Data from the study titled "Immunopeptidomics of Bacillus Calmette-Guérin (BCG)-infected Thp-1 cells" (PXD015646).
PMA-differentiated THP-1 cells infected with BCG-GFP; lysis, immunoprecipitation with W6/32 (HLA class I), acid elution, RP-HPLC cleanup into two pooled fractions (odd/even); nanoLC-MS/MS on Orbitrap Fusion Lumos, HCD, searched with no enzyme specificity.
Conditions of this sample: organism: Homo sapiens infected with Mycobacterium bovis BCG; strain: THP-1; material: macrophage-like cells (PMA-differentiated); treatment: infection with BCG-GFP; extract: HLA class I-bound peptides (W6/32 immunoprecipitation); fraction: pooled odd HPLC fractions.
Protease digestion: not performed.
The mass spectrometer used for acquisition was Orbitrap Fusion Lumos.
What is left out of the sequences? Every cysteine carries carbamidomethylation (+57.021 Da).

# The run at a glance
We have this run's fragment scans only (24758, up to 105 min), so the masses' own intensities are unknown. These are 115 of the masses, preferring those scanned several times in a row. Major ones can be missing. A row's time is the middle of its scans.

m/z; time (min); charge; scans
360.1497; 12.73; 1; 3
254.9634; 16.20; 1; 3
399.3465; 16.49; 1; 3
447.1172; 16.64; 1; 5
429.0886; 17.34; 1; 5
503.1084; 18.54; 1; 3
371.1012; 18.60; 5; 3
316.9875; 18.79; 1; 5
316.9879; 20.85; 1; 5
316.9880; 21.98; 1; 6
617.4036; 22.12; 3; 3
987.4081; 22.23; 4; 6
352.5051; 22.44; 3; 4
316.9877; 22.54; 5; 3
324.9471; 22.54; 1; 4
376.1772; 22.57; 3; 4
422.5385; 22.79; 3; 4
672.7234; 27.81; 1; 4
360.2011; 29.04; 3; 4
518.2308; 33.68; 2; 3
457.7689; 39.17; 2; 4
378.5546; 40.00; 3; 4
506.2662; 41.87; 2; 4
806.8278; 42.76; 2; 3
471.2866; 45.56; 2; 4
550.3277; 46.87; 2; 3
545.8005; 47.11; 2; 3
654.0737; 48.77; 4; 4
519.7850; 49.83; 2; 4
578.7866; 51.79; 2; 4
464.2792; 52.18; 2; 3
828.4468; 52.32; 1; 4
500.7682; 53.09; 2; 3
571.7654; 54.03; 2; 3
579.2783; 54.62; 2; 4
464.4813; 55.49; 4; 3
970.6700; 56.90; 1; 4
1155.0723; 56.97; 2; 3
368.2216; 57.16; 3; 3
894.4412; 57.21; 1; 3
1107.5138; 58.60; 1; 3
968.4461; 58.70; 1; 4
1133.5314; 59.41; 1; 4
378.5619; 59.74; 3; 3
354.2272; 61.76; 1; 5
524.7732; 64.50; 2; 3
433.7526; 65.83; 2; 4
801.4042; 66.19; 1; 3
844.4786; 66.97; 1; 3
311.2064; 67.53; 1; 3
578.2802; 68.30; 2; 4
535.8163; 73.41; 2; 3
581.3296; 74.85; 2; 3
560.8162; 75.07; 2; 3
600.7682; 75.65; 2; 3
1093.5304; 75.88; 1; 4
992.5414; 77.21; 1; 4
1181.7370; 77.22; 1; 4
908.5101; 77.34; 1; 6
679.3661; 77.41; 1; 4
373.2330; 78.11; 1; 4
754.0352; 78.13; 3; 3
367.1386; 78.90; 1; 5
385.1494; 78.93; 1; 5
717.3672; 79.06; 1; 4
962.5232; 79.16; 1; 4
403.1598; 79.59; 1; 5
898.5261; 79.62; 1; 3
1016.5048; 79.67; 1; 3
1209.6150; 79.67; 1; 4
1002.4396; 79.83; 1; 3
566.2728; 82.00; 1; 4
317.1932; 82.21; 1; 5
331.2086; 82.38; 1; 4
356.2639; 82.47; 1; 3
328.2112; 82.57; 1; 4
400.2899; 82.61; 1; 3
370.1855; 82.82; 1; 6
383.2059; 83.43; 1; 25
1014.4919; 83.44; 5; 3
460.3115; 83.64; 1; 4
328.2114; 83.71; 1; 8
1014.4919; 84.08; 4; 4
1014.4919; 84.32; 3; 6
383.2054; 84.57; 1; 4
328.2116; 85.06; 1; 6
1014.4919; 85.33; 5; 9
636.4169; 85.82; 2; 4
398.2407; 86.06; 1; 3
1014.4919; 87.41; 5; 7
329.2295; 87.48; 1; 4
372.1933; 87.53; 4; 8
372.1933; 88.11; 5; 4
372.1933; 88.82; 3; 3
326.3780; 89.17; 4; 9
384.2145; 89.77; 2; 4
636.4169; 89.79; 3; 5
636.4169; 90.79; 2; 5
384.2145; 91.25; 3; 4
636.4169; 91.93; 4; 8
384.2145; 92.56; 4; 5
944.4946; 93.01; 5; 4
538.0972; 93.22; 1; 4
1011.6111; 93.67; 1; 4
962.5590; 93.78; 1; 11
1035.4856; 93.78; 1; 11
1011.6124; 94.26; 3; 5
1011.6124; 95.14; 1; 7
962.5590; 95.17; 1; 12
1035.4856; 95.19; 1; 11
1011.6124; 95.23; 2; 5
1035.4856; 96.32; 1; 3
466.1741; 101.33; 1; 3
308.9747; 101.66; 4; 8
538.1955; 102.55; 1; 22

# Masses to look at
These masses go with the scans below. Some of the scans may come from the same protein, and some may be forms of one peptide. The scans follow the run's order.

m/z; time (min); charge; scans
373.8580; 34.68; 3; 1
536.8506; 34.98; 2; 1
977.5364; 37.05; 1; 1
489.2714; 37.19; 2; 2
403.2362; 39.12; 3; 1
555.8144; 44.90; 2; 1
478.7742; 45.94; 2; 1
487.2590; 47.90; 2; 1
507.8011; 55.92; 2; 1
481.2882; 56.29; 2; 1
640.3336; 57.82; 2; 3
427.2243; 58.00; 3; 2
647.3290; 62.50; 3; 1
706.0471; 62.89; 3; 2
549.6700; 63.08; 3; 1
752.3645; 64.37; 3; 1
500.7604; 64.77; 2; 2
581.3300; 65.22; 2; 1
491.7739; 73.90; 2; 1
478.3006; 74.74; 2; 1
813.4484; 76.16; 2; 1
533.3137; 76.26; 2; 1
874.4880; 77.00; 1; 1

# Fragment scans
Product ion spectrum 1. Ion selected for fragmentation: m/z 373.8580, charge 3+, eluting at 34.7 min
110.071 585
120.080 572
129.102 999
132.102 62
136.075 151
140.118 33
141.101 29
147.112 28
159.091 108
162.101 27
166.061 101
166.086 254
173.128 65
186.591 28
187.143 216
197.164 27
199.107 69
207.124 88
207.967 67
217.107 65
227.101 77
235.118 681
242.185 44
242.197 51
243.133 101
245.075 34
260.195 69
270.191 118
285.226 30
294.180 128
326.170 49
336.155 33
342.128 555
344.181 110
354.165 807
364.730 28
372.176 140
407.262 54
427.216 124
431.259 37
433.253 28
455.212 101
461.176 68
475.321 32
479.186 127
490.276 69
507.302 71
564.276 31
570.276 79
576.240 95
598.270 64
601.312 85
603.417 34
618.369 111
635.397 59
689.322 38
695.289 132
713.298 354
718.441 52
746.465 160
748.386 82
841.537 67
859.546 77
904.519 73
Assignment: HPHPEDIKF, confident, 99%
Fragment assignments:
110.071 585 imm H
120.080 572 imm F
129.102 999 ?
132.102 62 ?
136.075 151 ?
140.118 33 ?
141.101 29 ?
147.112 28 ?
159.091 108 ?
162.101 27 ?
166.061 101 ?
166.086 254 y1
173.128 65 ?
186.591 28 b3 2+
187.143 216 ?
197.164 27 ?
199.107 69 internal PE-CO
207.124 88 a2
207.967 67 ?
217.107 65 b2-H2O
227.101 77 internal PE
235.118 681 b2
242.185 44 internal IK
242.197 51 ?
243.133 101 ?
245.075 34 internal ED
260.195 69 ?
270.191 118 ?
285.226 30 ?
294.180 128 y2
326.170 49 y5 2+
336.155 33 ?
342.128 555 internal PED
344.181 110 a3
354.165 807 b3-H2O
364.730 28 ?
372.176 140 b3
407.262 54 y3
427.216 124 ?
431.259 37 ?
433.253 28 ?
455.212 101 internal PEDI
461.176 68 ?
475.321 32 ?
479.186 127 internal HPED
490.276 69 ?
507.302 71 ?
564.276 31 ?
570.276 79 a5
576.240 95 internal PHPED
598.270 64 b5
601.312 85 ?
603.417 34 ?
618.369 111 ?
635.397 59 ?
689.322 38 internal PHPEDI
695.289 132 b6-H2O
713.298 354 b6
718.441 52 ?
746.465 160 ?
748.386 82 y6
841.537 67 ?
859.546 77 ?
904.519 73 ?

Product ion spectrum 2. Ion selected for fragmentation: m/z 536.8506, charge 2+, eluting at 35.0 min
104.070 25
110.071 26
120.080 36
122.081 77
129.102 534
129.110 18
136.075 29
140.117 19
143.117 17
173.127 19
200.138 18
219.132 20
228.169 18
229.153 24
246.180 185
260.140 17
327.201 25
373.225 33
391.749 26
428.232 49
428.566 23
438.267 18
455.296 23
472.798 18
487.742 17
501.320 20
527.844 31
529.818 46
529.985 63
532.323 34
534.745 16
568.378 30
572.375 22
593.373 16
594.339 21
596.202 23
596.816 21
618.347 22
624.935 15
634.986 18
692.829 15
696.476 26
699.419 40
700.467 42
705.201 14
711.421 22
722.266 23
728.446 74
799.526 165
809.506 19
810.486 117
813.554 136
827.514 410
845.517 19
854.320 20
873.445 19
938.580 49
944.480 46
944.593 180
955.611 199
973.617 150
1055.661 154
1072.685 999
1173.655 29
Assignment: KMLKNLVKV, confident, 99%
Fragment assignments:
104.070 25 ?
110.071 26 ?
120.080 36 ?
122.081 77 ?
129.102 534 ?
129.110 18 ?
136.075 29 ?
140.117 19 ?
143.117 17 ?
173.127 19 ?
200.138 18 ?
219.132 20 ?
228.169 18 y2-H2O
229.153 24 y2-NH3
246.180 185 y2
260.140 17 b2
327.201 25 internal NLV
373.225 33 b3
391.749 26 ?
428.232 49 ?
428.566 23 ?
438.267 18 ?
455.296 23 internal KNLV
472.798 18 y8 2+
487.742 17 ?
501.320 20 b4
527.844 31 p-H2O 2+
529.818 46 ?
529.985 63 ?
532.323 34 ?
534.745 16 ?
568.378 30 ?
572.375 22 y5
593.373 16 ?
594.339 21 ?
596.202 23 ?
596.816 21 ?
618.347 22 ?
624.935 15 ?
634.986 18 ?
692.829 15 ?
696.476 26 ?
699.419 40 ?
700.467 42 y6
705.201 14 ?
711.421 22 b6-NH3
722.266 23 ?
728.446 74 b6
799.526 165 ?
809.506 19 b7-H2O
810.486 117 b7-NH3
813.554 136 y7
827.514 410 b7
845.517 19 ?
854.320 20 ?
873.445 19 ?
938.580 49 b8-NH3
944.480 46 ?
944.593 180 y8
955.611 199 b8
973.617 150 ?
1055.661 154 ?
1072.685 999 p
1173.655 29 ?

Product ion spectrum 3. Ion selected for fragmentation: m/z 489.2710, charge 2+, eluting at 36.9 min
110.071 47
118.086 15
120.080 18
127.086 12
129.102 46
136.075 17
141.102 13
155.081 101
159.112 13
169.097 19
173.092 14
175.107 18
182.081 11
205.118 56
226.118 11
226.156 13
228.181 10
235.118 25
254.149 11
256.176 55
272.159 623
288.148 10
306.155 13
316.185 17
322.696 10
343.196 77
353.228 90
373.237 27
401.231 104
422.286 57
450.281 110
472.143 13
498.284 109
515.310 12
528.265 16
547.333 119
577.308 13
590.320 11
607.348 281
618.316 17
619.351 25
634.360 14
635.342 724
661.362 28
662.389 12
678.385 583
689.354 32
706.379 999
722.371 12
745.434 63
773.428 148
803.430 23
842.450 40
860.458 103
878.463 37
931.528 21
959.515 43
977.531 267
Assignment: RMLPHAPGV, confident, 99%
Fragment assignments:
110.071 47 imm H
118.086 15 y1
120.080 18 ?
127.086 12 internal PG-CO
129.102 46 ?
136.075 17 ?
141.102 13 internal AP-CO
155.081 101 internal PG
159.112 13 ?
169.097 19 internal AP
173.092 14 ?
175.107 18 y2
182.081 11 ?
205.118 56 ?
226.118 11 internal APG
226.156 13 ?
228.181 10 ?
235.118 25 internal PH
254.149 11 y3-H2O
256.176 55 ?
272.159 623 y3
288.148 10 b2
306.155 13 internal PHA
316.185 17 ?
322.696 10 ?
343.196 77 y4
353.228 90 ?
373.237 27 a3
401.231 104 b3
422.286 57 ?
450.281 110 ?
472.143 13 ?
498.284 109 b4
515.310 12 ?
528.265 16 ?
547.333 119 ?
577.308 13 y6
590.320 11 ?
607.348 281 a5
618.316 17 b5-NH3
619.351 25 ?
634.360 14 ?
635.342 724 b5
661.362 28 ?
662.389 12 ?
678.385 583 a6
689.354 32 b6-NH3
706.379 999 b6
722.371 12 ?
745.434 63 ?
773.428 148 ?
803.430 23 b7
842.450 40 b8-H2O
860.458 103 b8
878.463 37 ?
931.528 21 ?
959.515 43 ?
977.531 267 p

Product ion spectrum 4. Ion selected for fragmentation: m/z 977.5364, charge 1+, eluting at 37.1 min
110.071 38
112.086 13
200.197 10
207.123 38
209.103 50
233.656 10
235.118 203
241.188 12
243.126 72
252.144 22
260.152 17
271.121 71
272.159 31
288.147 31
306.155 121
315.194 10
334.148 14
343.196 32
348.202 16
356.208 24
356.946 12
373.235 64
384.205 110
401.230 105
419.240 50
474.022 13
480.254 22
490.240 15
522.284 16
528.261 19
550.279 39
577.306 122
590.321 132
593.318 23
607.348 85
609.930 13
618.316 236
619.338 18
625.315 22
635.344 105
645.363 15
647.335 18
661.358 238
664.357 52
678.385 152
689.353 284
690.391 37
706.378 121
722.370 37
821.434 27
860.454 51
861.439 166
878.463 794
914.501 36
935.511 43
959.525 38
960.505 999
Same neutral mass as scan 3, at another charge and at about the same time. Recurring here: scan 3's b2, b3, b5, b6, b8, y3, y4 and y6.
Assignment: RMLPHAPGV, confident, 99%
Fragment assignments:
110.071 38 imm H
112.086 13 imm R-NH3
200.197 10 ?
207.123 38 internal PH-CO
209.103 50 internal HA
233.656 10 ?
235.118 203 internal PH
241.188 12 ?
243.126 72 ?
252.144 22 ?
260.152 17 a2
271.121 71 ?
272.159 31 y3
288.147 31 b2
306.155 121 internal PHA
315.194 10 ?
334.148 14 ?
343.196 32 y4
348.202 16 internal LPH
356.208 24 ?
356.946 12 ?
373.235 64 a3
384.205 110 ?
401.230 105 b3
419.240 50 internal LPHA
474.022 13 ?
480.254 22 y5
490.240 15 ?
522.284 16 ?
528.261 19 ?
550.279 39 ?
577.306 122 y6
590.321 132 ?
593.318 23 ?
607.348 85 a5
609.930 13 ?
618.316 236 b5-NH3
619.338 18 ?
625.315 22 ?
635.344 105 b5
645.363 15 ?
647.335 18 ?
661.358 238 ?
664.357 52 ?
678.385 152 a6
689.353 284 b6-NH3
690.391 37 y7
706.378 121 b6
722.370 37 ?
821.434 27 y8
860.454 51 b8
861.439 166 ?
878.463 794 ?
914.501 36 ?
935.511 43 ?
959.525 38 p-H2O
960.505 999 p-NH3

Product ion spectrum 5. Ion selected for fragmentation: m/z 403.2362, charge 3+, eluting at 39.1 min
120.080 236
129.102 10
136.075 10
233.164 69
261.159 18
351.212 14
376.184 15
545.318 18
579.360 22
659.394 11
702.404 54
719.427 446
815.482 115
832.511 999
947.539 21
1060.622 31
Assignment: FLDPRYKRL, confident, 99%
Fragment assignments:
120.080 236 imm F
129.102 10 ?
136.075 10 imm Y
233.164 69 a2
261.159 18 b2
351.212 14 ?
376.184 15 b3
545.318 18 internal PRYK
579.360 22 y4
659.394 11 ?
702.404 54 ?
719.427 446 ?
815.482 115 y6-NH3
832.511 999 y6
947.539 21 y7
1060.622 31 y8

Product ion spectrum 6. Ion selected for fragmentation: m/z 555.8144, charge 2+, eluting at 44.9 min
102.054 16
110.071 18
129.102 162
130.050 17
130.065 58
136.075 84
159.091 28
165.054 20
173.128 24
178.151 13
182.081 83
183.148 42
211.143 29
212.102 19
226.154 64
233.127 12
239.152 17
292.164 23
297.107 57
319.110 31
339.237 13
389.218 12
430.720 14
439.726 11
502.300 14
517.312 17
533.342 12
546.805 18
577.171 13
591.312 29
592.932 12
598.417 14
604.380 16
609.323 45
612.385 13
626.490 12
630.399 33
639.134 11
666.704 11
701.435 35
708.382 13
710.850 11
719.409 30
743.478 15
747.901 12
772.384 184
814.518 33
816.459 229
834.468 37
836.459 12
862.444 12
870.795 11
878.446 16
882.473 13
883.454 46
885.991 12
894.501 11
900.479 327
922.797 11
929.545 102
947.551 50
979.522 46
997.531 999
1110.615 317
Assignment: LPKYKLADY, confident, 99%
Fragment assignments:
102.054 16 ?
110.071 18 ?
129.102 162 ?
130.050 17 ?
130.065 58 ?
136.075 84 imm Y
159.091 28 ?
165.054 20 ?
173.128 24 ?
178.151 13 ?
182.081 83 y1
183.148 42 a2
211.143 29 b2
212.102 19 ?
226.154 64 internal PK
233.127 12 ?
239.152 17 ?
292.164 23 internal KY
297.107 57 y2
319.110 31 ?
339.237 13 b3
389.218 12 internal PKY
430.720 14 ?
439.726 11 ?
502.300 14 b4
517.312 17 internal PKYK
533.342 12 internal KYKL
546.805 18 p-H2O 2+
577.171 13 ?
591.312 29 y5-H2O
592.932 12 ?
598.417 14 ?
604.380 16 ?
609.323 45 y5
612.385 13 b5-H2O
626.490 12 ?
630.399 33 b5
639.134 11 ?
666.704 11 ?
701.435 35 internal PKYKLA
708.382 13 ?
710.850 11 ?
719.409 30 ?
743.478 15 b6
747.901 12 ?
772.384 184 y6
814.518 33 b7
816.459 229 ?
834.468 37 ?
836.459 12 ?
862.444 12 ?
870.795 11 ?
878.446 16 ?
882.473 13 y7-H2O
883.454 46 y7-NH3
885.991 12 ?
894.501 11 ?
900.479 327 y7
922.797 11 ?
929.545 102 b8
947.551 50 ?
979.522 46 y8-H2O
997.531 999 y8
1110.615 317 p

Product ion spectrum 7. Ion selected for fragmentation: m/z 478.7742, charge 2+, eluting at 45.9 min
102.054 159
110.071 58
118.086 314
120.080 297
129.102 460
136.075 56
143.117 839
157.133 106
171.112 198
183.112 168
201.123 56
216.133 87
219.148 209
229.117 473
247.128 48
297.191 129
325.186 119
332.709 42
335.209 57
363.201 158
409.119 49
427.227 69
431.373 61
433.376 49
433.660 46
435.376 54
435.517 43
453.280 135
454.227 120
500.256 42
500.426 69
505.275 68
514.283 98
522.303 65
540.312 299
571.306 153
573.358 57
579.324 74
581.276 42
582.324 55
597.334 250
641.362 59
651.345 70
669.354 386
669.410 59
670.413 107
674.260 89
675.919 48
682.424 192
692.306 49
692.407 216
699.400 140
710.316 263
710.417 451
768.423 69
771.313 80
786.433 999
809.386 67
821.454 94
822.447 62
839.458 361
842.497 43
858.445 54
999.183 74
Assignment: GLSKGPGLEV, confident, 99%
Fragment assignments:
102.054 159 imm E
110.071 58 ?
118.086 314 y1
120.080 297 ?
129.102 460 ?
136.075 56 ?
143.117 839 a2
157.133 106 ?
171.112 198 b2
183.112 168 internal LS-H2O
201.123 56 internal LS
216.133 87 internal SK
219.148 209 ?
229.117 473 y2-H2O
247.128 48 y2
297.191 129 ?
325.186 119 internal GPGL
332.709 42 ?
335.209 57 ?
363.201 158 ?
409.119 49 ?
427.227 69 ?
431.373 61 ?
433.376 49 ?
433.660 46 ?
435.376 54 ?
435.517 43 ?
453.280 135 ?
454.227 120 ?
500.256 42 ?
500.426 69 ?
505.275 68 ?
514.283 98 y5
522.303 65 b6-H2O
540.312 299 b6
571.306 153 y6
573.358 57 ?
579.324 74 b7-H2O
581.276 42 ?
582.324 55 ?
597.334 250 b7
641.362 59 ?
651.345 70 ?
669.354 386 ?
669.410 59 ?
670.413 107 ?
674.260 89 ?
675.919 48 ?
682.424 192 a8
692.306 49 ?
692.407 216 b8-H2O
699.400 140 y7
710.316 263 ?
710.417 451 b8
768.423 69 y8-H2O
771.313 80 ?
786.433 999 y8
809.386 67 ?
821.454 94 b9-H2O
822.447 62 ?
839.458 361 b9
842.497 43 ?
858.445 54 ?
999.183 74 ?

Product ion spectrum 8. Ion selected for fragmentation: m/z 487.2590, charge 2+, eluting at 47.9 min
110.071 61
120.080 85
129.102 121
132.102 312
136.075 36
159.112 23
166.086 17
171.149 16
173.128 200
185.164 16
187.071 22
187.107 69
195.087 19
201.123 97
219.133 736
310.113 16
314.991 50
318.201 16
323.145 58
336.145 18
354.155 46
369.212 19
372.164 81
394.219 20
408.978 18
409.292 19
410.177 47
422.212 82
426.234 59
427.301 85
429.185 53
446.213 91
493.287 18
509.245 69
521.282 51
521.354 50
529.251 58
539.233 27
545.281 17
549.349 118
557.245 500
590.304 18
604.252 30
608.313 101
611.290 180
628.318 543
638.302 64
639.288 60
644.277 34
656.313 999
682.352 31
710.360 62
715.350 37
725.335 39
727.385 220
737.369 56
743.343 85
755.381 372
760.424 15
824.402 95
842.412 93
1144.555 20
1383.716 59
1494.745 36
Assignment: FSHGQVVSL, fairly confident, 95%
Fragment assignments:
110.071 61 imm H
120.080 85 imm F
129.102 121 ?
132.102 312 y1
136.075 36 ?
159.112 23 internal VS-CO
166.086 17 ?
171.149 16 ?
173.128 200 ?
185.164 16 ?
187.071 22 ?
187.107 69 internal VS
195.087 19 internal HG
201.123 97 y2-H2O
219.133 736 y2
310.113 16 ?
314.991 50 ?
318.201 16 y3
323.145 58 internal HGQ
336.145 18 ?
354.155 46 b3-H2O
369.212 19 ?
372.164 81 b3
394.219 20 ?
408.978 18 ?
409.292 19 ?
410.177 47 internal SHGQ
422.212 82 internal HGQV
426.234 59 ?
427.301 85 ?
429.185 53 b4
446.213 91 ?
493.287 18 ?
509.245 69 ?
521.282 51 ?
521.354 50 ?
529.251 58 a5
539.233 27 b5-H2O
545.281 17 ?
549.349 118 ?
557.245 500 b5
590.304 18 ?
604.252 30 ?
608.313 101 ?
611.290 180 ?
628.318 543 a6
638.302 64 b6-H2O
639.288 60 b6-NH3
644.277 34 ?
656.313 999 b6
682.352 31 ?
710.360 62 ?
715.350 37 ?
725.335 39 ?
727.385 220 a7
737.369 56 b7-H2O
743.343 85 ?
755.381 372 b7
760.424 15 ?
824.402 95 b8-H2O
842.412 93 b8
1144.555 20 ?
1383.716 59 ?
1494.745 36 ?

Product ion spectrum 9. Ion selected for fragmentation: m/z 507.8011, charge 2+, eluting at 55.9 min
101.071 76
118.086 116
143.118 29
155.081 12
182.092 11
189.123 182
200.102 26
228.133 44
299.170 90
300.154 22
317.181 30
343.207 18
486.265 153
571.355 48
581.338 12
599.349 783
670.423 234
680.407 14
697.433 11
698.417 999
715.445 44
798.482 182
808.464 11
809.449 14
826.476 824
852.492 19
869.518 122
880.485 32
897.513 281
Assignment: RLSELVQAV, confident, 99%
Fragment assignments:
101.071 76 imm Q
118.086 116 y1
143.118 29 ?
155.081 12 ?
182.092 11 ?
189.123 182 y2
200.102 26 internal QA
228.133 44 internal VQ
299.170 90 y3-H2O
300.154 22 y3-NH3
317.181 30 y3
343.207 18 ?
486.265 153 b4
571.355 48 a5
581.338 12 b5-H2O
599.349 783 b5
670.423 234 a6
680.407 14 b6-H2O
697.433 11 ?
698.417 999 b6
715.445 44 ?
798.482 182 a7
808.464 11 b7-H2O
809.449 14 b7-NH3
826.476 824 b7
852.492 19 ?
869.518 122 a8
880.485 32 b8-NH3
897.513 281 b8

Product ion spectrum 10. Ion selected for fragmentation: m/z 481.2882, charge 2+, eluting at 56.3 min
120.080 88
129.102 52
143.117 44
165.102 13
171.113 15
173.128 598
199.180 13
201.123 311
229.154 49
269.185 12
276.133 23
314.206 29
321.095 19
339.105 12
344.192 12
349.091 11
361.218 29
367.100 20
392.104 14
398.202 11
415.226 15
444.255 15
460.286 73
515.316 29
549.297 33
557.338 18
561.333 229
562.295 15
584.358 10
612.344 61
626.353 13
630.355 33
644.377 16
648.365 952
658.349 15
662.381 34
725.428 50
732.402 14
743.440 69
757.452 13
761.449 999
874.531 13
Assignment: SLLVSTRSV, confident, 99%
Fragment assignments:
120.080 88 ?
129.102 52 ?
143.117 44 ?
165.102 13 ?
171.113 15 ?
173.128 598 a2
199.180 13 ?
201.123 311 b2
229.154 49 ?
269.185 12 ?
276.133 23 ?
314.206 29 b3
321.095 19 ?
339.105 12 ?
344.192 12 y3-NH3
349.091 11 ?
361.218 29 y3
367.100 20 ?
392.104 14 ?
398.202 11 ?
415.226 15 ?
444.255 15 y4-H2O
460.286 73 ?
515.316 29 ?
549.297 33 y5
557.338 18 ?
561.333 229 ?
562.295 15 ?
584.358 10 ?
612.344 61 ?
626.353 13 ?
630.355 33 y6-H2O
644.377 16 ?
648.365 952 y6
658.349 15 ?
662.381 34 ?
725.428 50 ?
732.402 14 ?
743.440 69 y7-H2O
757.452 13 b7
761.449 999 y7
874.531 13 y8

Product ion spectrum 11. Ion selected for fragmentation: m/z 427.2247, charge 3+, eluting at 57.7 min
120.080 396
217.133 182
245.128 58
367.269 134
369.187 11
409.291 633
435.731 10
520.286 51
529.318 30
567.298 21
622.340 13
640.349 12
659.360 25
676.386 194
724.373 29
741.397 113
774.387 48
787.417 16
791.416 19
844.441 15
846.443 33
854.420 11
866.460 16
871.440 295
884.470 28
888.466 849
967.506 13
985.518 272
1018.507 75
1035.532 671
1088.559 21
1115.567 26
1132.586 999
Assignment: FPFPDRPRTF, confident, 99%
Fragment assignments:
120.080 396 imm F
217.133 182 a2
245.128 58 b2
367.269 134 ?
369.187 11 internal PDR
409.291 633 ?
435.731 10 y7-H2O 2+
520.286 51 y4
529.318 30 ?
567.298 21 ?
622.340 13 internal PDRPR
640.349 12 ?
659.360 25 y5-NH3
676.386 194 y5
724.373 29 ?
741.397 113 ?
774.387 48 y6-NH3
787.417 16 ?
791.416 19 y6
844.441 15 ?
846.443 33 ?
854.420 11 ?
866.460 16 ?
871.440 295 y7-NH3
884.470 28 ?
888.466 849 y7
967.506 13 ?
985.518 272 ?
1018.507 75 y8-NH3
1035.532 671 y8
1088.559 21 ?
1115.567 26 y9-NH3
1132.586 999 y9

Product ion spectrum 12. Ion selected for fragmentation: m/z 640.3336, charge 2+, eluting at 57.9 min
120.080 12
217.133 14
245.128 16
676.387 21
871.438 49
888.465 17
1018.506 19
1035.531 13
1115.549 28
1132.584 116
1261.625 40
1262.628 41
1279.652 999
The same neutral mass as scan 11, in a different charge state and at about the same time. The peaks in common include that scan's b2, y5, y7, y8 and y9.
Assignment: FPFPDRPRTF, fairly confident, 90%
Fragment assignments:
120.080 12 imm F
217.133 14 a2
245.128 16 b2
676.387 21 y5
871.438 49 y7-NH3
888.465 17 y7
1018.506 19 y8-NH3
1035.531 13 y8
1115.549 28 y9-NH3
1132.584 116 y9
1261.625 40 ?
1262.628 41 ?
1279.652 999 p

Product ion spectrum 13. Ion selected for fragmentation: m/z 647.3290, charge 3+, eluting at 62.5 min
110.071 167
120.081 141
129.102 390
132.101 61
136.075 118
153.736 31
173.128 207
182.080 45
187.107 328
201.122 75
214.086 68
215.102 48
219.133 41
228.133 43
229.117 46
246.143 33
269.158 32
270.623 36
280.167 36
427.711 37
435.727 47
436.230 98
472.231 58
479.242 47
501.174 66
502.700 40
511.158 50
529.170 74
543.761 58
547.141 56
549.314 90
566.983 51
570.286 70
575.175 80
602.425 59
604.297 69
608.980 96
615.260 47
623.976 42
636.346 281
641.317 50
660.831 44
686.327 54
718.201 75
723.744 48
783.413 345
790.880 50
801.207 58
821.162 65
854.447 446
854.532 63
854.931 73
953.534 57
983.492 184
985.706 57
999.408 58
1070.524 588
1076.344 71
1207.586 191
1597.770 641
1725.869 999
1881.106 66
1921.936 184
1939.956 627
Assignment: DVKNLYHSEAFSINFR, confident, 99%
Fragment assignments:
110.071 167 imm H
120.081 141 imm F
129.102 390 ?
132.101 61 ?
136.075 118 imm Y
153.736 31 ?
173.128 207 internal SI-CO
182.080 45 ?
187.107 328 a2
201.122 75 internal SI
214.086 68 ?
215.102 48 b2
219.133 41 ?
228.133 43 internal NL
229.117 46 ?
246.143 33 ?
269.158 32 ?
270.623 36 ?
280.167 36 ?
427.711 37 ?
435.727 47 b7 2+
436.230 98 y3
472.231 58 ?
479.242 47 b8 2+
501.174 66 ?
502.700 40 ?
511.158 50 ?
529.170 74 ?
543.761 58 b9 2+
547.141 56 ?
549.314 90 y4
566.983 51 ?
570.286 70 ?
575.175 80 ?
602.425 59 ?
604.297 69 y10 2+
608.980 96 y15 3+
615.260 47 ?
623.976 42 ?
636.346 281 y5
641.317 50 p-H2O 3+
660.831 44 ?
686.327 54 ?
718.201 75 ?
723.744 48 ?
783.413 345 y6
790.880 50 y13-NH3 2+
801.207 58 ?
821.162 65 ?
854.447 446 y7
854.532 63 ?
854.931 73 y14-NH3 2+
953.534 57 ?
983.492 184 y8
985.706 57 ?
999.408 58 ?
1070.524 588 y9
1076.344 71 ?
1207.586 191 y10
1597.770 641 y13
1725.869 999 y14
1881.106 66 ?
1921.936 184 ?
1939.956 627 p

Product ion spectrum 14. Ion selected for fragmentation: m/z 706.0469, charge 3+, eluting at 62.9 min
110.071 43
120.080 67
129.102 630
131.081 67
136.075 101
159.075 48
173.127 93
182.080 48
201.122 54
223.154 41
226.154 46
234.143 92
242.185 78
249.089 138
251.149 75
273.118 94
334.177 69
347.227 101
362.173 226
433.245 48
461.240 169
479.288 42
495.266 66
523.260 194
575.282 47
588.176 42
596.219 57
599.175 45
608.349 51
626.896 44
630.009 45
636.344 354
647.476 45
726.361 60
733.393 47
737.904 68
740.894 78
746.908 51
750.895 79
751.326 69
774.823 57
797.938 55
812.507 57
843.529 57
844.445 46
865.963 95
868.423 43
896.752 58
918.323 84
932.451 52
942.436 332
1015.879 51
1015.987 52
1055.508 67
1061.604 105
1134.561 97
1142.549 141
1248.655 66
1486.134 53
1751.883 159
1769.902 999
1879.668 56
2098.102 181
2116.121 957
Assignment: SANLHLPKLSISETYDLKS, confident, 99%
Fragment assignments:
110.071 43 imm H
120.080 67 ?
129.102 630 ?
131.081 67 a2
136.075 101 imm Y
159.075 48 b2
173.127 93 internal LS-CO
182.080 48 ?
201.122 54 internal LS
223.154 41 internal LH-CO
226.154 46 internal PK
234.143 92 y2
242.185 78 internal KL
249.089 138 ?
251.149 75 internal LH
273.118 94 b3
334.177 69 ?
347.227 101 y3
362.173 226 ?
433.245 48 ?
461.240 169 ?
479.288 42 ?
495.266 66 a5
523.260 194 b5
575.282 47 ?
588.176 42 ?
596.219 57 ?
599.175 45 ?
608.349 51 a6
626.896 44 ?
630.009 45 ?
636.344 354 b6
647.476 45 ?
726.361 60 y6
733.393 47 b7
737.904 68 ?
740.894 78 y13 2+
746.908 51 ?
750.895 79 ?
751.326 69 ?
774.823 57 ?
797.938 55 ?
812.507 57 ?
843.529 57 ?
844.445 46 ?
865.963 95 y15 2+
868.423 43 ?
896.752 58 ?
918.323 84 ?
932.451 52 ?
942.436 332 y8
1015.879 51 ?
1015.987 52 ?
1055.508 67 ?
1061.604 105 b10
1134.561 97 ?
1142.549 141 y10
1248.655 66 ?
1486.134 53 ?
1751.883 159 b16-H2O
1769.902 999 b16
1879.668 56 ?
2098.102 181 ?
2116.121 957 p

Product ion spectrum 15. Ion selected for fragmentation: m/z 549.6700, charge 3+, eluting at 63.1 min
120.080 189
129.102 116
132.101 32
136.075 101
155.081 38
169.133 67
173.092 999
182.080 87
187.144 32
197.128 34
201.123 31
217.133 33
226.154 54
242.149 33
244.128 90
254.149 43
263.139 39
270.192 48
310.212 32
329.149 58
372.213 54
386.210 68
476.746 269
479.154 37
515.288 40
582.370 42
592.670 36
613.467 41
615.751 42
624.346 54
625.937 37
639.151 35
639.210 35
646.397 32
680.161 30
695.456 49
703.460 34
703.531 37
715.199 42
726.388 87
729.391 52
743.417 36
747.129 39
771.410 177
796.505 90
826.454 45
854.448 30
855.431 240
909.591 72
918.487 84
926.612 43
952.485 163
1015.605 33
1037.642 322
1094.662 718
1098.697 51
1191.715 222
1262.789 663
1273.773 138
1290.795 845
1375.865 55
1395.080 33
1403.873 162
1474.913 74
Assignment: RKPSLLTLQGPVLAPG, confident, 99%
Fragment assignments:
120.080 189 ?
129.102 116 ?
132.101 32 ?
136.075 101 ?
155.081 38 y2-H2O
169.133 67 internal PV-CO
173.092 999 y2
182.080 87 ?
187.144 32 ?
197.128 34 internal PV
201.123 31 internal SL
217.133 33 ?
226.154 54 internal KP
242.149 33 internal LQ
244.128 90 y3
254.149 43 internal GPV
263.139 39 ?
270.192 48 ?
310.212 32 internal PVL
329.149 58 ?
372.213 54 ?
386.210 68 ?
476.746 269 ?
479.154 37 ?
515.288 40 ?
582.370 42 b5
592.670 36 ?
613.467 41 ?
615.751 42 ?
624.346 54 ?
625.937 37 ?
639.151 35 ?
639.210 35 ?
646.397 32 ?
680.161 30 ?
695.456 49 b6
703.460 34 ?
703.531 37 ?
715.199 42 ?
726.388 87 ?
729.391 52 ?
743.417 36 ?
747.129 39 ?
771.410 177 ?
796.505 90 b7
826.454 45 ?
854.448 30 ?
855.431 240 ?
909.591 72 b8
918.487 84 ?
926.612 43 ?
952.485 163 ?
1015.605 33 ?
1037.642 322 b9
1094.662 718 b10
1098.697 51 ?
1191.715 222 b11
1262.789 663 a12
1273.773 138 b12-NH3
1290.795 845 b12
1375.865 55 ?
1395.080 33 ?
1403.873 162 b13
1474.913 74 b14

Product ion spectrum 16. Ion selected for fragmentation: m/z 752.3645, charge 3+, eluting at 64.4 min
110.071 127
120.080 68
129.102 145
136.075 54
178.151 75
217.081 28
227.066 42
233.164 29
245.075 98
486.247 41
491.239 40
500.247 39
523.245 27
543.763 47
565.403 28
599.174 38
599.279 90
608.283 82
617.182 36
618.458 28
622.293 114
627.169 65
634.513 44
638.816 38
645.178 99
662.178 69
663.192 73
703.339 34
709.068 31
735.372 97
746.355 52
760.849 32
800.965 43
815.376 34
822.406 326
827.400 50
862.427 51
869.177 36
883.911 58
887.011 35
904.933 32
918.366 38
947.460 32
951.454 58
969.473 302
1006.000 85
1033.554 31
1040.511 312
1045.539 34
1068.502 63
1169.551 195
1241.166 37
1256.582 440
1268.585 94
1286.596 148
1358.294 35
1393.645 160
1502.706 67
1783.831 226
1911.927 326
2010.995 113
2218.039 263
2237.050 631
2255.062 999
Assignment: EDVKNLYHSEAFSINFRDA, confident, 99%
Fragment assignments:
110.071 127 imm H
120.080 68 imm F
129.102 145 ?
136.075 54 imm Y
178.151 75 ?
217.081 28 a2
227.066 42 b2-H2O
233.164 29 ?
245.075 98 b2
486.247 41 ?
491.239 40 b8-H2O 2+
500.247 39 b8 2+
523.245 27 ?
543.763 47 b9 2+
565.403 28 ?
599.174 38 ?
599.279 90 b10-H2O 2+
608.283 82 b10 2+
617.182 36 ?
618.458 28 ?
622.293 114 y5
627.169 65 ?
634.513 44 ?
638.816 38 ?
645.178 99 ?
662.178 69 ?
663.192 73 ?
703.339 34 ?
709.068 31 ?
735.372 97 y6
746.355 52 p-H2O 3+
760.849 32 b13 2+
800.965 43 ?
815.376 34 ?
822.406 326 y7
827.400 50 ?
862.427 51 b7
869.177 36 ?
883.911 58 y15-NH3 2+
887.011 35 ?
904.933 32 ?
918.366 38 ?
947.460 32 y16-H2O 2+
951.454 58 ?
969.473 302 y8
1006.000 85 y17 2+
1033.554 31 ?
1040.511 312 y9
1045.539 34 ?
1068.502 63 b9-H2O
1169.551 195 y10
1241.166 37 ?
1256.582 440 y11
1268.585 94 b11-H2O
1286.596 148 b11
1358.294 35 ?
1393.645 160 y12
1502.706 67 ?
1783.831 226 y15
1911.927 326 y16
2010.995 113 y17
2218.039 263 ?
2237.050 631 ?
2255.062 999 p

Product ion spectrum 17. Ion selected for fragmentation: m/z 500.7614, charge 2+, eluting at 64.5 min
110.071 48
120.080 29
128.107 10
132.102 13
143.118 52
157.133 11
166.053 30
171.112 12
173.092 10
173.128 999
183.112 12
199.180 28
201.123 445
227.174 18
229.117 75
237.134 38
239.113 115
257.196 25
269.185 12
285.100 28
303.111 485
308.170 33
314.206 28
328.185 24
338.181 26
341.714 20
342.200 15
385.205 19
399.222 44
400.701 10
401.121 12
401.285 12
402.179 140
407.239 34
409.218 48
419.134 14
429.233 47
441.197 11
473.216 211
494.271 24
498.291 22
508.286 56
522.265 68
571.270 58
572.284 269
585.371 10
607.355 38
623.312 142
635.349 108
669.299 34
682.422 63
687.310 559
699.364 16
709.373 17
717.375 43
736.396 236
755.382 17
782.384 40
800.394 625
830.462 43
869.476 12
Assignment: SLLDVAVHM(ox), confident, 99%
Fragment assignments:
110.071 48 imm H
120.080 29 ?
128.107 10 ?
132.102 13 ?
143.118 52 internal VA-CO
157.133 11 ?
166.053 30 y1
171.112 12 internal VA
173.092 10 ?
173.128 999 a2
183.112 12 b2-H2O
199.180 28 internal LL-CO
201.123 445 b2
227.174 18 internal LL
229.117 75 internal LD
237.134 38 internal VH
239.113 115 y2-CH4SO
257.196 25 ?
269.185 12 ?
285.100 28 y2-H2O
303.111 485 y2
308.170 33 internal AVH
314.206 28 b3
328.185 24 internal LDV
338.181 26 y3-CH4SO
341.714 20 ?
342.200 15 internal LLD
385.205 19 internal DVAV
399.222 44 internal LDVA
400.701 10 y7 2+
401.121 12 ?
401.285 12 ?
402.179 140 y3
407.239 34 internal VAVH
409.218 48 y4-CH4SO
419.134 14 ?
429.233 47 b4
441.197 11 ?
473.216 211 y4
494.271 24 ?
498.291 22 ?
508.286 56 y5-CH4SO
522.265 68 ?
571.270 58 ?
572.284 269 y5
585.371 10 ?
607.355 38 ?
623.312 142 y6-CH4SO
635.349 108 ?
669.299 34 y6-H2O
682.422 63 ?
687.310 559 y6
699.364 16 ?
709.373 17 ?
717.375 43 ?
736.396 236 y7-CH4SO
755.382 17 ?
782.384 40 y7-H2O
800.394 625 y7
830.462 43 ?
869.476 12 ?

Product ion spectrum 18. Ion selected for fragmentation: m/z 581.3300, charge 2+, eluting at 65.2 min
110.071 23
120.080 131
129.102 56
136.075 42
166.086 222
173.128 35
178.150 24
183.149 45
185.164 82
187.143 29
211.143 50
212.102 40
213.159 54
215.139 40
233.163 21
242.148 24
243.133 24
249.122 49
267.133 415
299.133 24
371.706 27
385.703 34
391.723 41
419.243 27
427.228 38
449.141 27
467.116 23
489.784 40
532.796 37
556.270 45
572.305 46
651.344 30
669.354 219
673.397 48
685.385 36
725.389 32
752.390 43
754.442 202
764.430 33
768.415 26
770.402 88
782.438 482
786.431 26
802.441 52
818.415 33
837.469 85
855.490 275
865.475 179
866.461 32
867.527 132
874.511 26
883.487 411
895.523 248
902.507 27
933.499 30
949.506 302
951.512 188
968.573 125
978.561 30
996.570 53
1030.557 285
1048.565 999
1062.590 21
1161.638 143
Assignment: IPNSKEILTF, confident, 99%
Fragment assignments:
110.071 23 ?
120.080 131 imm F
129.102 56 ?
136.075 42 ?
166.086 222 y1
173.128 35 ?
178.150 24 ?
183.149 45 a2
185.164 82 ?
187.143 29 internal LT-CO
211.143 50 b2
212.102 40 internal PN
213.159 54 ?
215.139 40 internal LT
233.163 21 ?
242.148 24 ?
243.133 24 internal EI
249.122 49 y2-H2O
267.133 415 y2
299.133 24 internal PNS
371.706 27 ?
385.703 34 ?
391.723 41 b7 2+
419.243 27 ?
427.228 38 internal PNSK
449.141 27 ?
467.116 23 ?
489.784 40 b9-H2O 2+
532.796 37 ?
556.270 45 internal PNSKE
572.305 46 ?
651.344 30 b6-H2O
669.354 219 b6
673.397 48 ?
685.385 36 ?
725.389 32 ?
752.390 43 ?
754.442 202 a7
764.430 33 b7-H2O
768.415 26 ?
770.402 88 ?
782.438 482 b7
786.431 26 ?
802.441 52 ?
818.415 33 ?
837.469 85 y7
855.490 275 ?
865.475 179 ?
866.461 32 ?
867.527 132 a8
874.511 26 ?
883.487 411 ?
895.523 248 b8
902.507 27 ?
933.499 30 y8-H2O
949.506 302 ?
951.512 188 y8
968.573 125 a9
978.561 30 b9-H2O
996.570 53 b9
1030.557 285 y9-H2O
1048.565 999 y9
1062.590 21 ?
1161.638 143 ?

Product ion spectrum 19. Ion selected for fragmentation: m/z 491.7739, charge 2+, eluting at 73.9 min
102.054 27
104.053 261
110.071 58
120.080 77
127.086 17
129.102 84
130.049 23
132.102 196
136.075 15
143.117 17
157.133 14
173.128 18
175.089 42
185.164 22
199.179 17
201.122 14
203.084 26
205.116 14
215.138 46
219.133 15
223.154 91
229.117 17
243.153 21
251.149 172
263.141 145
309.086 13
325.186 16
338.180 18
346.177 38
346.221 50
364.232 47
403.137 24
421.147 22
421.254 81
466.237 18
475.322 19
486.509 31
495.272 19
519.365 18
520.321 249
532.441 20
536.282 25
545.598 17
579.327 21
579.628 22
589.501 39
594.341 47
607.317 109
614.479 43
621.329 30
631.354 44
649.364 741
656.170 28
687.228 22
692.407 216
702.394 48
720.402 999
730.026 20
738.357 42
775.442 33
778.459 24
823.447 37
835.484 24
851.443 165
Assignment: HLLGVEAML, confident, 99%
Fragment assignments:
102.054 27 imm E
104.053 261 imm M
110.071 58 imm H
120.080 77 ?
127.086 17 ?
129.102 84 ?
130.049 23 ?
132.102 196 y1
136.075 15 ?
143.117 17 ?
157.133 14 ?
173.128 18 ?
175.089 42 internal AM-CO
185.164 22 ?
199.179 17 ?
201.122 14 internal VE-CO
203.084 26 internal AM
205.116 14 ?
215.138 46 ?
219.133 15 ?
223.154 91 a2
229.117 17 internal VE
243.153 21 ?
251.149 172 b2
263.141 145 y2
309.086 13 ?
325.186 16 b6 2+
338.180 18 ?
346.177 38 ?
346.221 50 b3-H2O
364.232 47 b3
403.137 24 ?
421.147 22 ?
421.254 81 b4
466.237 18 ?
475.322 19 ?
486.509 31 ?
495.272 19 ?
519.365 18 ?
520.321 249 b5
532.441 20 ?
536.282 25 ?
545.598 17 ?
579.327 21 ?
579.628 22 ?
589.501 39 ?
594.341 47 ?
607.317 109 ?
614.479 43 ?
621.329 30 ?
631.354 44 b6-H2O
649.364 741 b6
656.170 28 ?
687.228 22 ?
692.407 216 a7
702.394 48 b7-H2O
720.402 999 b7
730.026 20 ?
738.357 42 ?
775.442 33 ?
778.459 24 ?
823.447 37 a8
835.484 24 ?
851.443 165 b8

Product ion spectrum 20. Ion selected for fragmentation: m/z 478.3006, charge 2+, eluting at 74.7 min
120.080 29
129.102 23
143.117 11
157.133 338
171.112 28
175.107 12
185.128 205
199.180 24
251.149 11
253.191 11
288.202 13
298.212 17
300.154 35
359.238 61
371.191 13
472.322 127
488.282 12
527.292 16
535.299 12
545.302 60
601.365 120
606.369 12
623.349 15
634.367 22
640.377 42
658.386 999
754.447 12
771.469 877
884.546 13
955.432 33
Assignment: ALLGELARL, confident, 98%
Fragment assignments:
120.080 29 ?
129.102 23 ?
143.117 11 internal LG-CO
157.133 338 a2
171.112 28 internal LG
175.107 12 ?
185.128 205 b2
199.180 24 ?
251.149 11 ?
253.191 11 ?
288.202 13 y2
298.212 17 b3
300.154 35 internal LGE
359.238 61 y3
371.191 13 internal GELA
472.322 127 y4
488.282 12 ?
527.292 16 ?
535.299 12 ?
545.302 60 ?
601.365 120 y5
606.369 12 ?
623.349 15 ?
634.367 22 ?
640.377 42 y6-H2O
658.386 999 y6
754.447 12 y7-NH3
771.469 877 y7
884.546 13 y8
955.432 33 ?

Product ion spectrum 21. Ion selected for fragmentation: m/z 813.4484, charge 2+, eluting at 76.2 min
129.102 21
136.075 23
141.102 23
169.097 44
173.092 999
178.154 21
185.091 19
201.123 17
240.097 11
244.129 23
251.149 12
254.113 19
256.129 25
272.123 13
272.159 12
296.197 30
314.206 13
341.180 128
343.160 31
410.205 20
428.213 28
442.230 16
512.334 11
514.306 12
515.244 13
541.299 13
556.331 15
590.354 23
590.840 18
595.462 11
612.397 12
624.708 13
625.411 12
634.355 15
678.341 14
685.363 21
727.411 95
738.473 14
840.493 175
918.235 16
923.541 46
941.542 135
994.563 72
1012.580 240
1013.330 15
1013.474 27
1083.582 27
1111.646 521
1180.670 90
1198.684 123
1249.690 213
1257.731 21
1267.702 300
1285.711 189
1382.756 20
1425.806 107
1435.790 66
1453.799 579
Assignment: LSLLYHLTAVSSPAPG, confident, 99%
Fragment assignments:
129.102 21 ?
136.075 23 imm Y
141.102 23 internal PA-CO
169.097 44 internal PA
173.092 999 y2
178.154 21 ?
185.091 19 internal SP
201.123 17 b2
240.097 11 ?
244.129 23 y3
251.149 12 internal HL
254.113 19 internal SSP-H2O
256.129 25 internal SPA
272.123 13 internal SSP
272.159 12 internal TAV
296.197 30 b3-H2O
314.206 13 b3
341.180 128 y4
343.160 31 internal SSPA
410.205 20 y5-H2O
428.213 28 y5
442.230 16 ?
512.334 11 ?
514.306 12 ?
515.244 13 y6
541.299 13 ?
556.331 15 b10 2+
590.354 23 b5
590.840 18 b11-H2O 2+
595.462 11 ?
612.397 12 ?
624.708 13 ?
625.411 12 ?
634.355 15 b12-H2O 2+
678.341 14 ?
685.363 21 ?
727.411 95 b6
738.473 14 ?
840.493 175 b7
918.235 16 ?
923.541 46 ?
941.542 135 b8
994.563 72 b9-H2O
1012.580 240 b9
1013.330 15 ?
1013.474 27 ?
1083.582 27 ?
1111.646 521 b10
1180.670 90 b11-H2O
1198.684 123 b11
1249.690 213 ?
1257.731 21 ?
1267.702 300 b12-H2O
1285.711 189 b12
1382.756 20 b13
1425.806 107 a14
1435.790 66 b14-H2O
1453.799 579 b14

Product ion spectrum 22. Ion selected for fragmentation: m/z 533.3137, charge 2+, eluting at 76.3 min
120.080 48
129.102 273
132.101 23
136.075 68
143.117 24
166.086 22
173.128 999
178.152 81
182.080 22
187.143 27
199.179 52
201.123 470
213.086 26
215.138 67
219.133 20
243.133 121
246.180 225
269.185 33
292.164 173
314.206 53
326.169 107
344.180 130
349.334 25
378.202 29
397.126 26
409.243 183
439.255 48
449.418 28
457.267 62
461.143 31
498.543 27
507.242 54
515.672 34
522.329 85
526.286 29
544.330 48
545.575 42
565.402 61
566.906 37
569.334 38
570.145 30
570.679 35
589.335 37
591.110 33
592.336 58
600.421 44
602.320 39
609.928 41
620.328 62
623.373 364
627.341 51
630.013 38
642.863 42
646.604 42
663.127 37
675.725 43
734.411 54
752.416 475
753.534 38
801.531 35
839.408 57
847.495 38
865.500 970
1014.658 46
Assignment: none found

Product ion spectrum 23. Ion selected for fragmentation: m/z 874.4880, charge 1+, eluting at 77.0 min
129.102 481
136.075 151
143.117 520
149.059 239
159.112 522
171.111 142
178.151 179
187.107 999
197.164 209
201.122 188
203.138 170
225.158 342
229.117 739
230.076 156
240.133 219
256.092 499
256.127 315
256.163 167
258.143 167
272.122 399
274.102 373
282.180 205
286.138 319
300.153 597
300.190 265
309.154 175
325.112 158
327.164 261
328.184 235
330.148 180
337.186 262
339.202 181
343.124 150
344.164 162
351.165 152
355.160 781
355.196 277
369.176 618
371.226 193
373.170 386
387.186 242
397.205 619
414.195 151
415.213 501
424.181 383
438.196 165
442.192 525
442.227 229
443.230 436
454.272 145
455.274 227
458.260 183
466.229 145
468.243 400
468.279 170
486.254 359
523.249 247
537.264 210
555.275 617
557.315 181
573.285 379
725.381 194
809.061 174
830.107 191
Assignment: SVIDASVAL, fairly confident, 95%
Fragment assignments:
129.102 481 ?
136.075 151 ?
143.117 520 ?
149.059 239 ?
159.112 522 a2
171.111 142 ?
178.151 179 ?
187.107 999 b2
197.164 209 ?
201.122 188 ?
203.138 170 y2
225.158 342 ?
229.117 739 ?
230.076 156 ?
240.133 219 internal ASV-H2O
256.092 499 internal DAS-H2O
256.127 315 ?
256.163 167 ?
258.143 167 internal ASV
272.122 399 ?
274.102 373 internal DAS
282.180 205 ?
286.138 319 ?
300.153 597 internal IDA
300.190 265 b3
309.154 175 ?
325.112 158 ?
327.164 261 ?
328.184 235 internal VID
330.148 180 ?
337.186 262 ?
339.202 181 ?
343.124 150 ?
344.164 162 ?
351.165 152 ?
355.160 781 ?
355.196 277 ?
369.176 618 ?
371.226 193 y4-H2O
373.170 386 internal DASV
387.186 242 internal IDAS
397.205 619 b4-H2O
414.195 151 ?
415.213 501 b4
424.181 383 ?
438.196 165 ?
442.192 525 ?
442.227 229 ?
443.230 436 ?
454.272 145 ?
455.274 227 ?
458.260 183 a5
466.229 145 ?
468.243 400 b5-H2O
468.279 170 ?
486.254 359 b5
523.249 247 ?
537.264 210 ?
555.275 617 b6-H2O
557.315 181 ?
573.285 379 b6
725.381 194 b8-H2O
809.061 174 ?
830.107 191 ?

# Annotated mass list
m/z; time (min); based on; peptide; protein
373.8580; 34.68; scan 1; HPHPEDIKF; CARD8
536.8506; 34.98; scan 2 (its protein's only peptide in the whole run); KMLKNLVKV; TNFAIP8L1 (rests on one peptide)
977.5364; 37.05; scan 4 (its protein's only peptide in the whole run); RMLPHAPGV; HDAC1 (or a close relative) (rests on one peptide)
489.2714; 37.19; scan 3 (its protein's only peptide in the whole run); RMLPHAPGV; HDAC1 (or a close relative) (rests on one peptide)
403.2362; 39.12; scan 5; FLDPRYKRL; ZBED1
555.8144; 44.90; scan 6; LPKYKLADY; GIGYF2
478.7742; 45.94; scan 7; GLSKGPGLEV; FHOD1
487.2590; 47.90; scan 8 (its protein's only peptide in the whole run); FSHGQVVSL; ZGPAT (rests on one peptide)
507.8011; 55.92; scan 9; RLSELVQAV; TPP1
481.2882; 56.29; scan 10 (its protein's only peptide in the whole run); SLLVSTRSV; Uncharacterized protein (A0A916LDT6) (rests on one peptide)
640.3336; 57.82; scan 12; FPFPDRPRTF; CPEB4
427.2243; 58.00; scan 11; FPFPDRPRTF; CPEB4
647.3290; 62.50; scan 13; DVKNLYHSEAFSINFR; SERPINA1 of Bos taurus, a contaminant
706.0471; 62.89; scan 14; SANLHLPKLSISETYDLKS; SERPINA1 of Bos taurus, a contaminant
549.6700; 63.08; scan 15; RKPSLLTLQGPVLAPG; LILRA6 (or a close relative)
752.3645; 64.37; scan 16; EDVKNLYHSEAFSINFRDA; SERPINA1 of Bos taurus, a contaminant
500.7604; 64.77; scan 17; SLLDVAVHM(ox); ZBED1
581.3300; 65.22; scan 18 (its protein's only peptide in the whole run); IPNSKEILTF; UTP15 (rests on one peptide)
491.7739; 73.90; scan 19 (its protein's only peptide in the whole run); HLLGVEAML; RASA4 (or a close relative) (rests on one peptide)
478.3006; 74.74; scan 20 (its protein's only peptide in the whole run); ALLGELARL; TMEM102 (rests on one peptide)
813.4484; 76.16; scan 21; LSLLYHLTAVSSPAPG; FCGRT
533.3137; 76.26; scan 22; unassigned; -
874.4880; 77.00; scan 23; SVIDASVAL; HEATR5B

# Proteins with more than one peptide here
- Scans 5 and 17: 2 peptides of E3 SUMO-protein ligase ZBED1 (ZBED1, O96006, Homo sapiens). These scans cover residues 280-288 and 474-482 of its 694 residues.
- Scans 13, 14 and 16: 3 peptides of Alpha-1-antiproteinase (SERPINA1, P34955, Bos taurus), a common contaminant. These scans cover residues 154-172 and 305-323 of its 416 residues.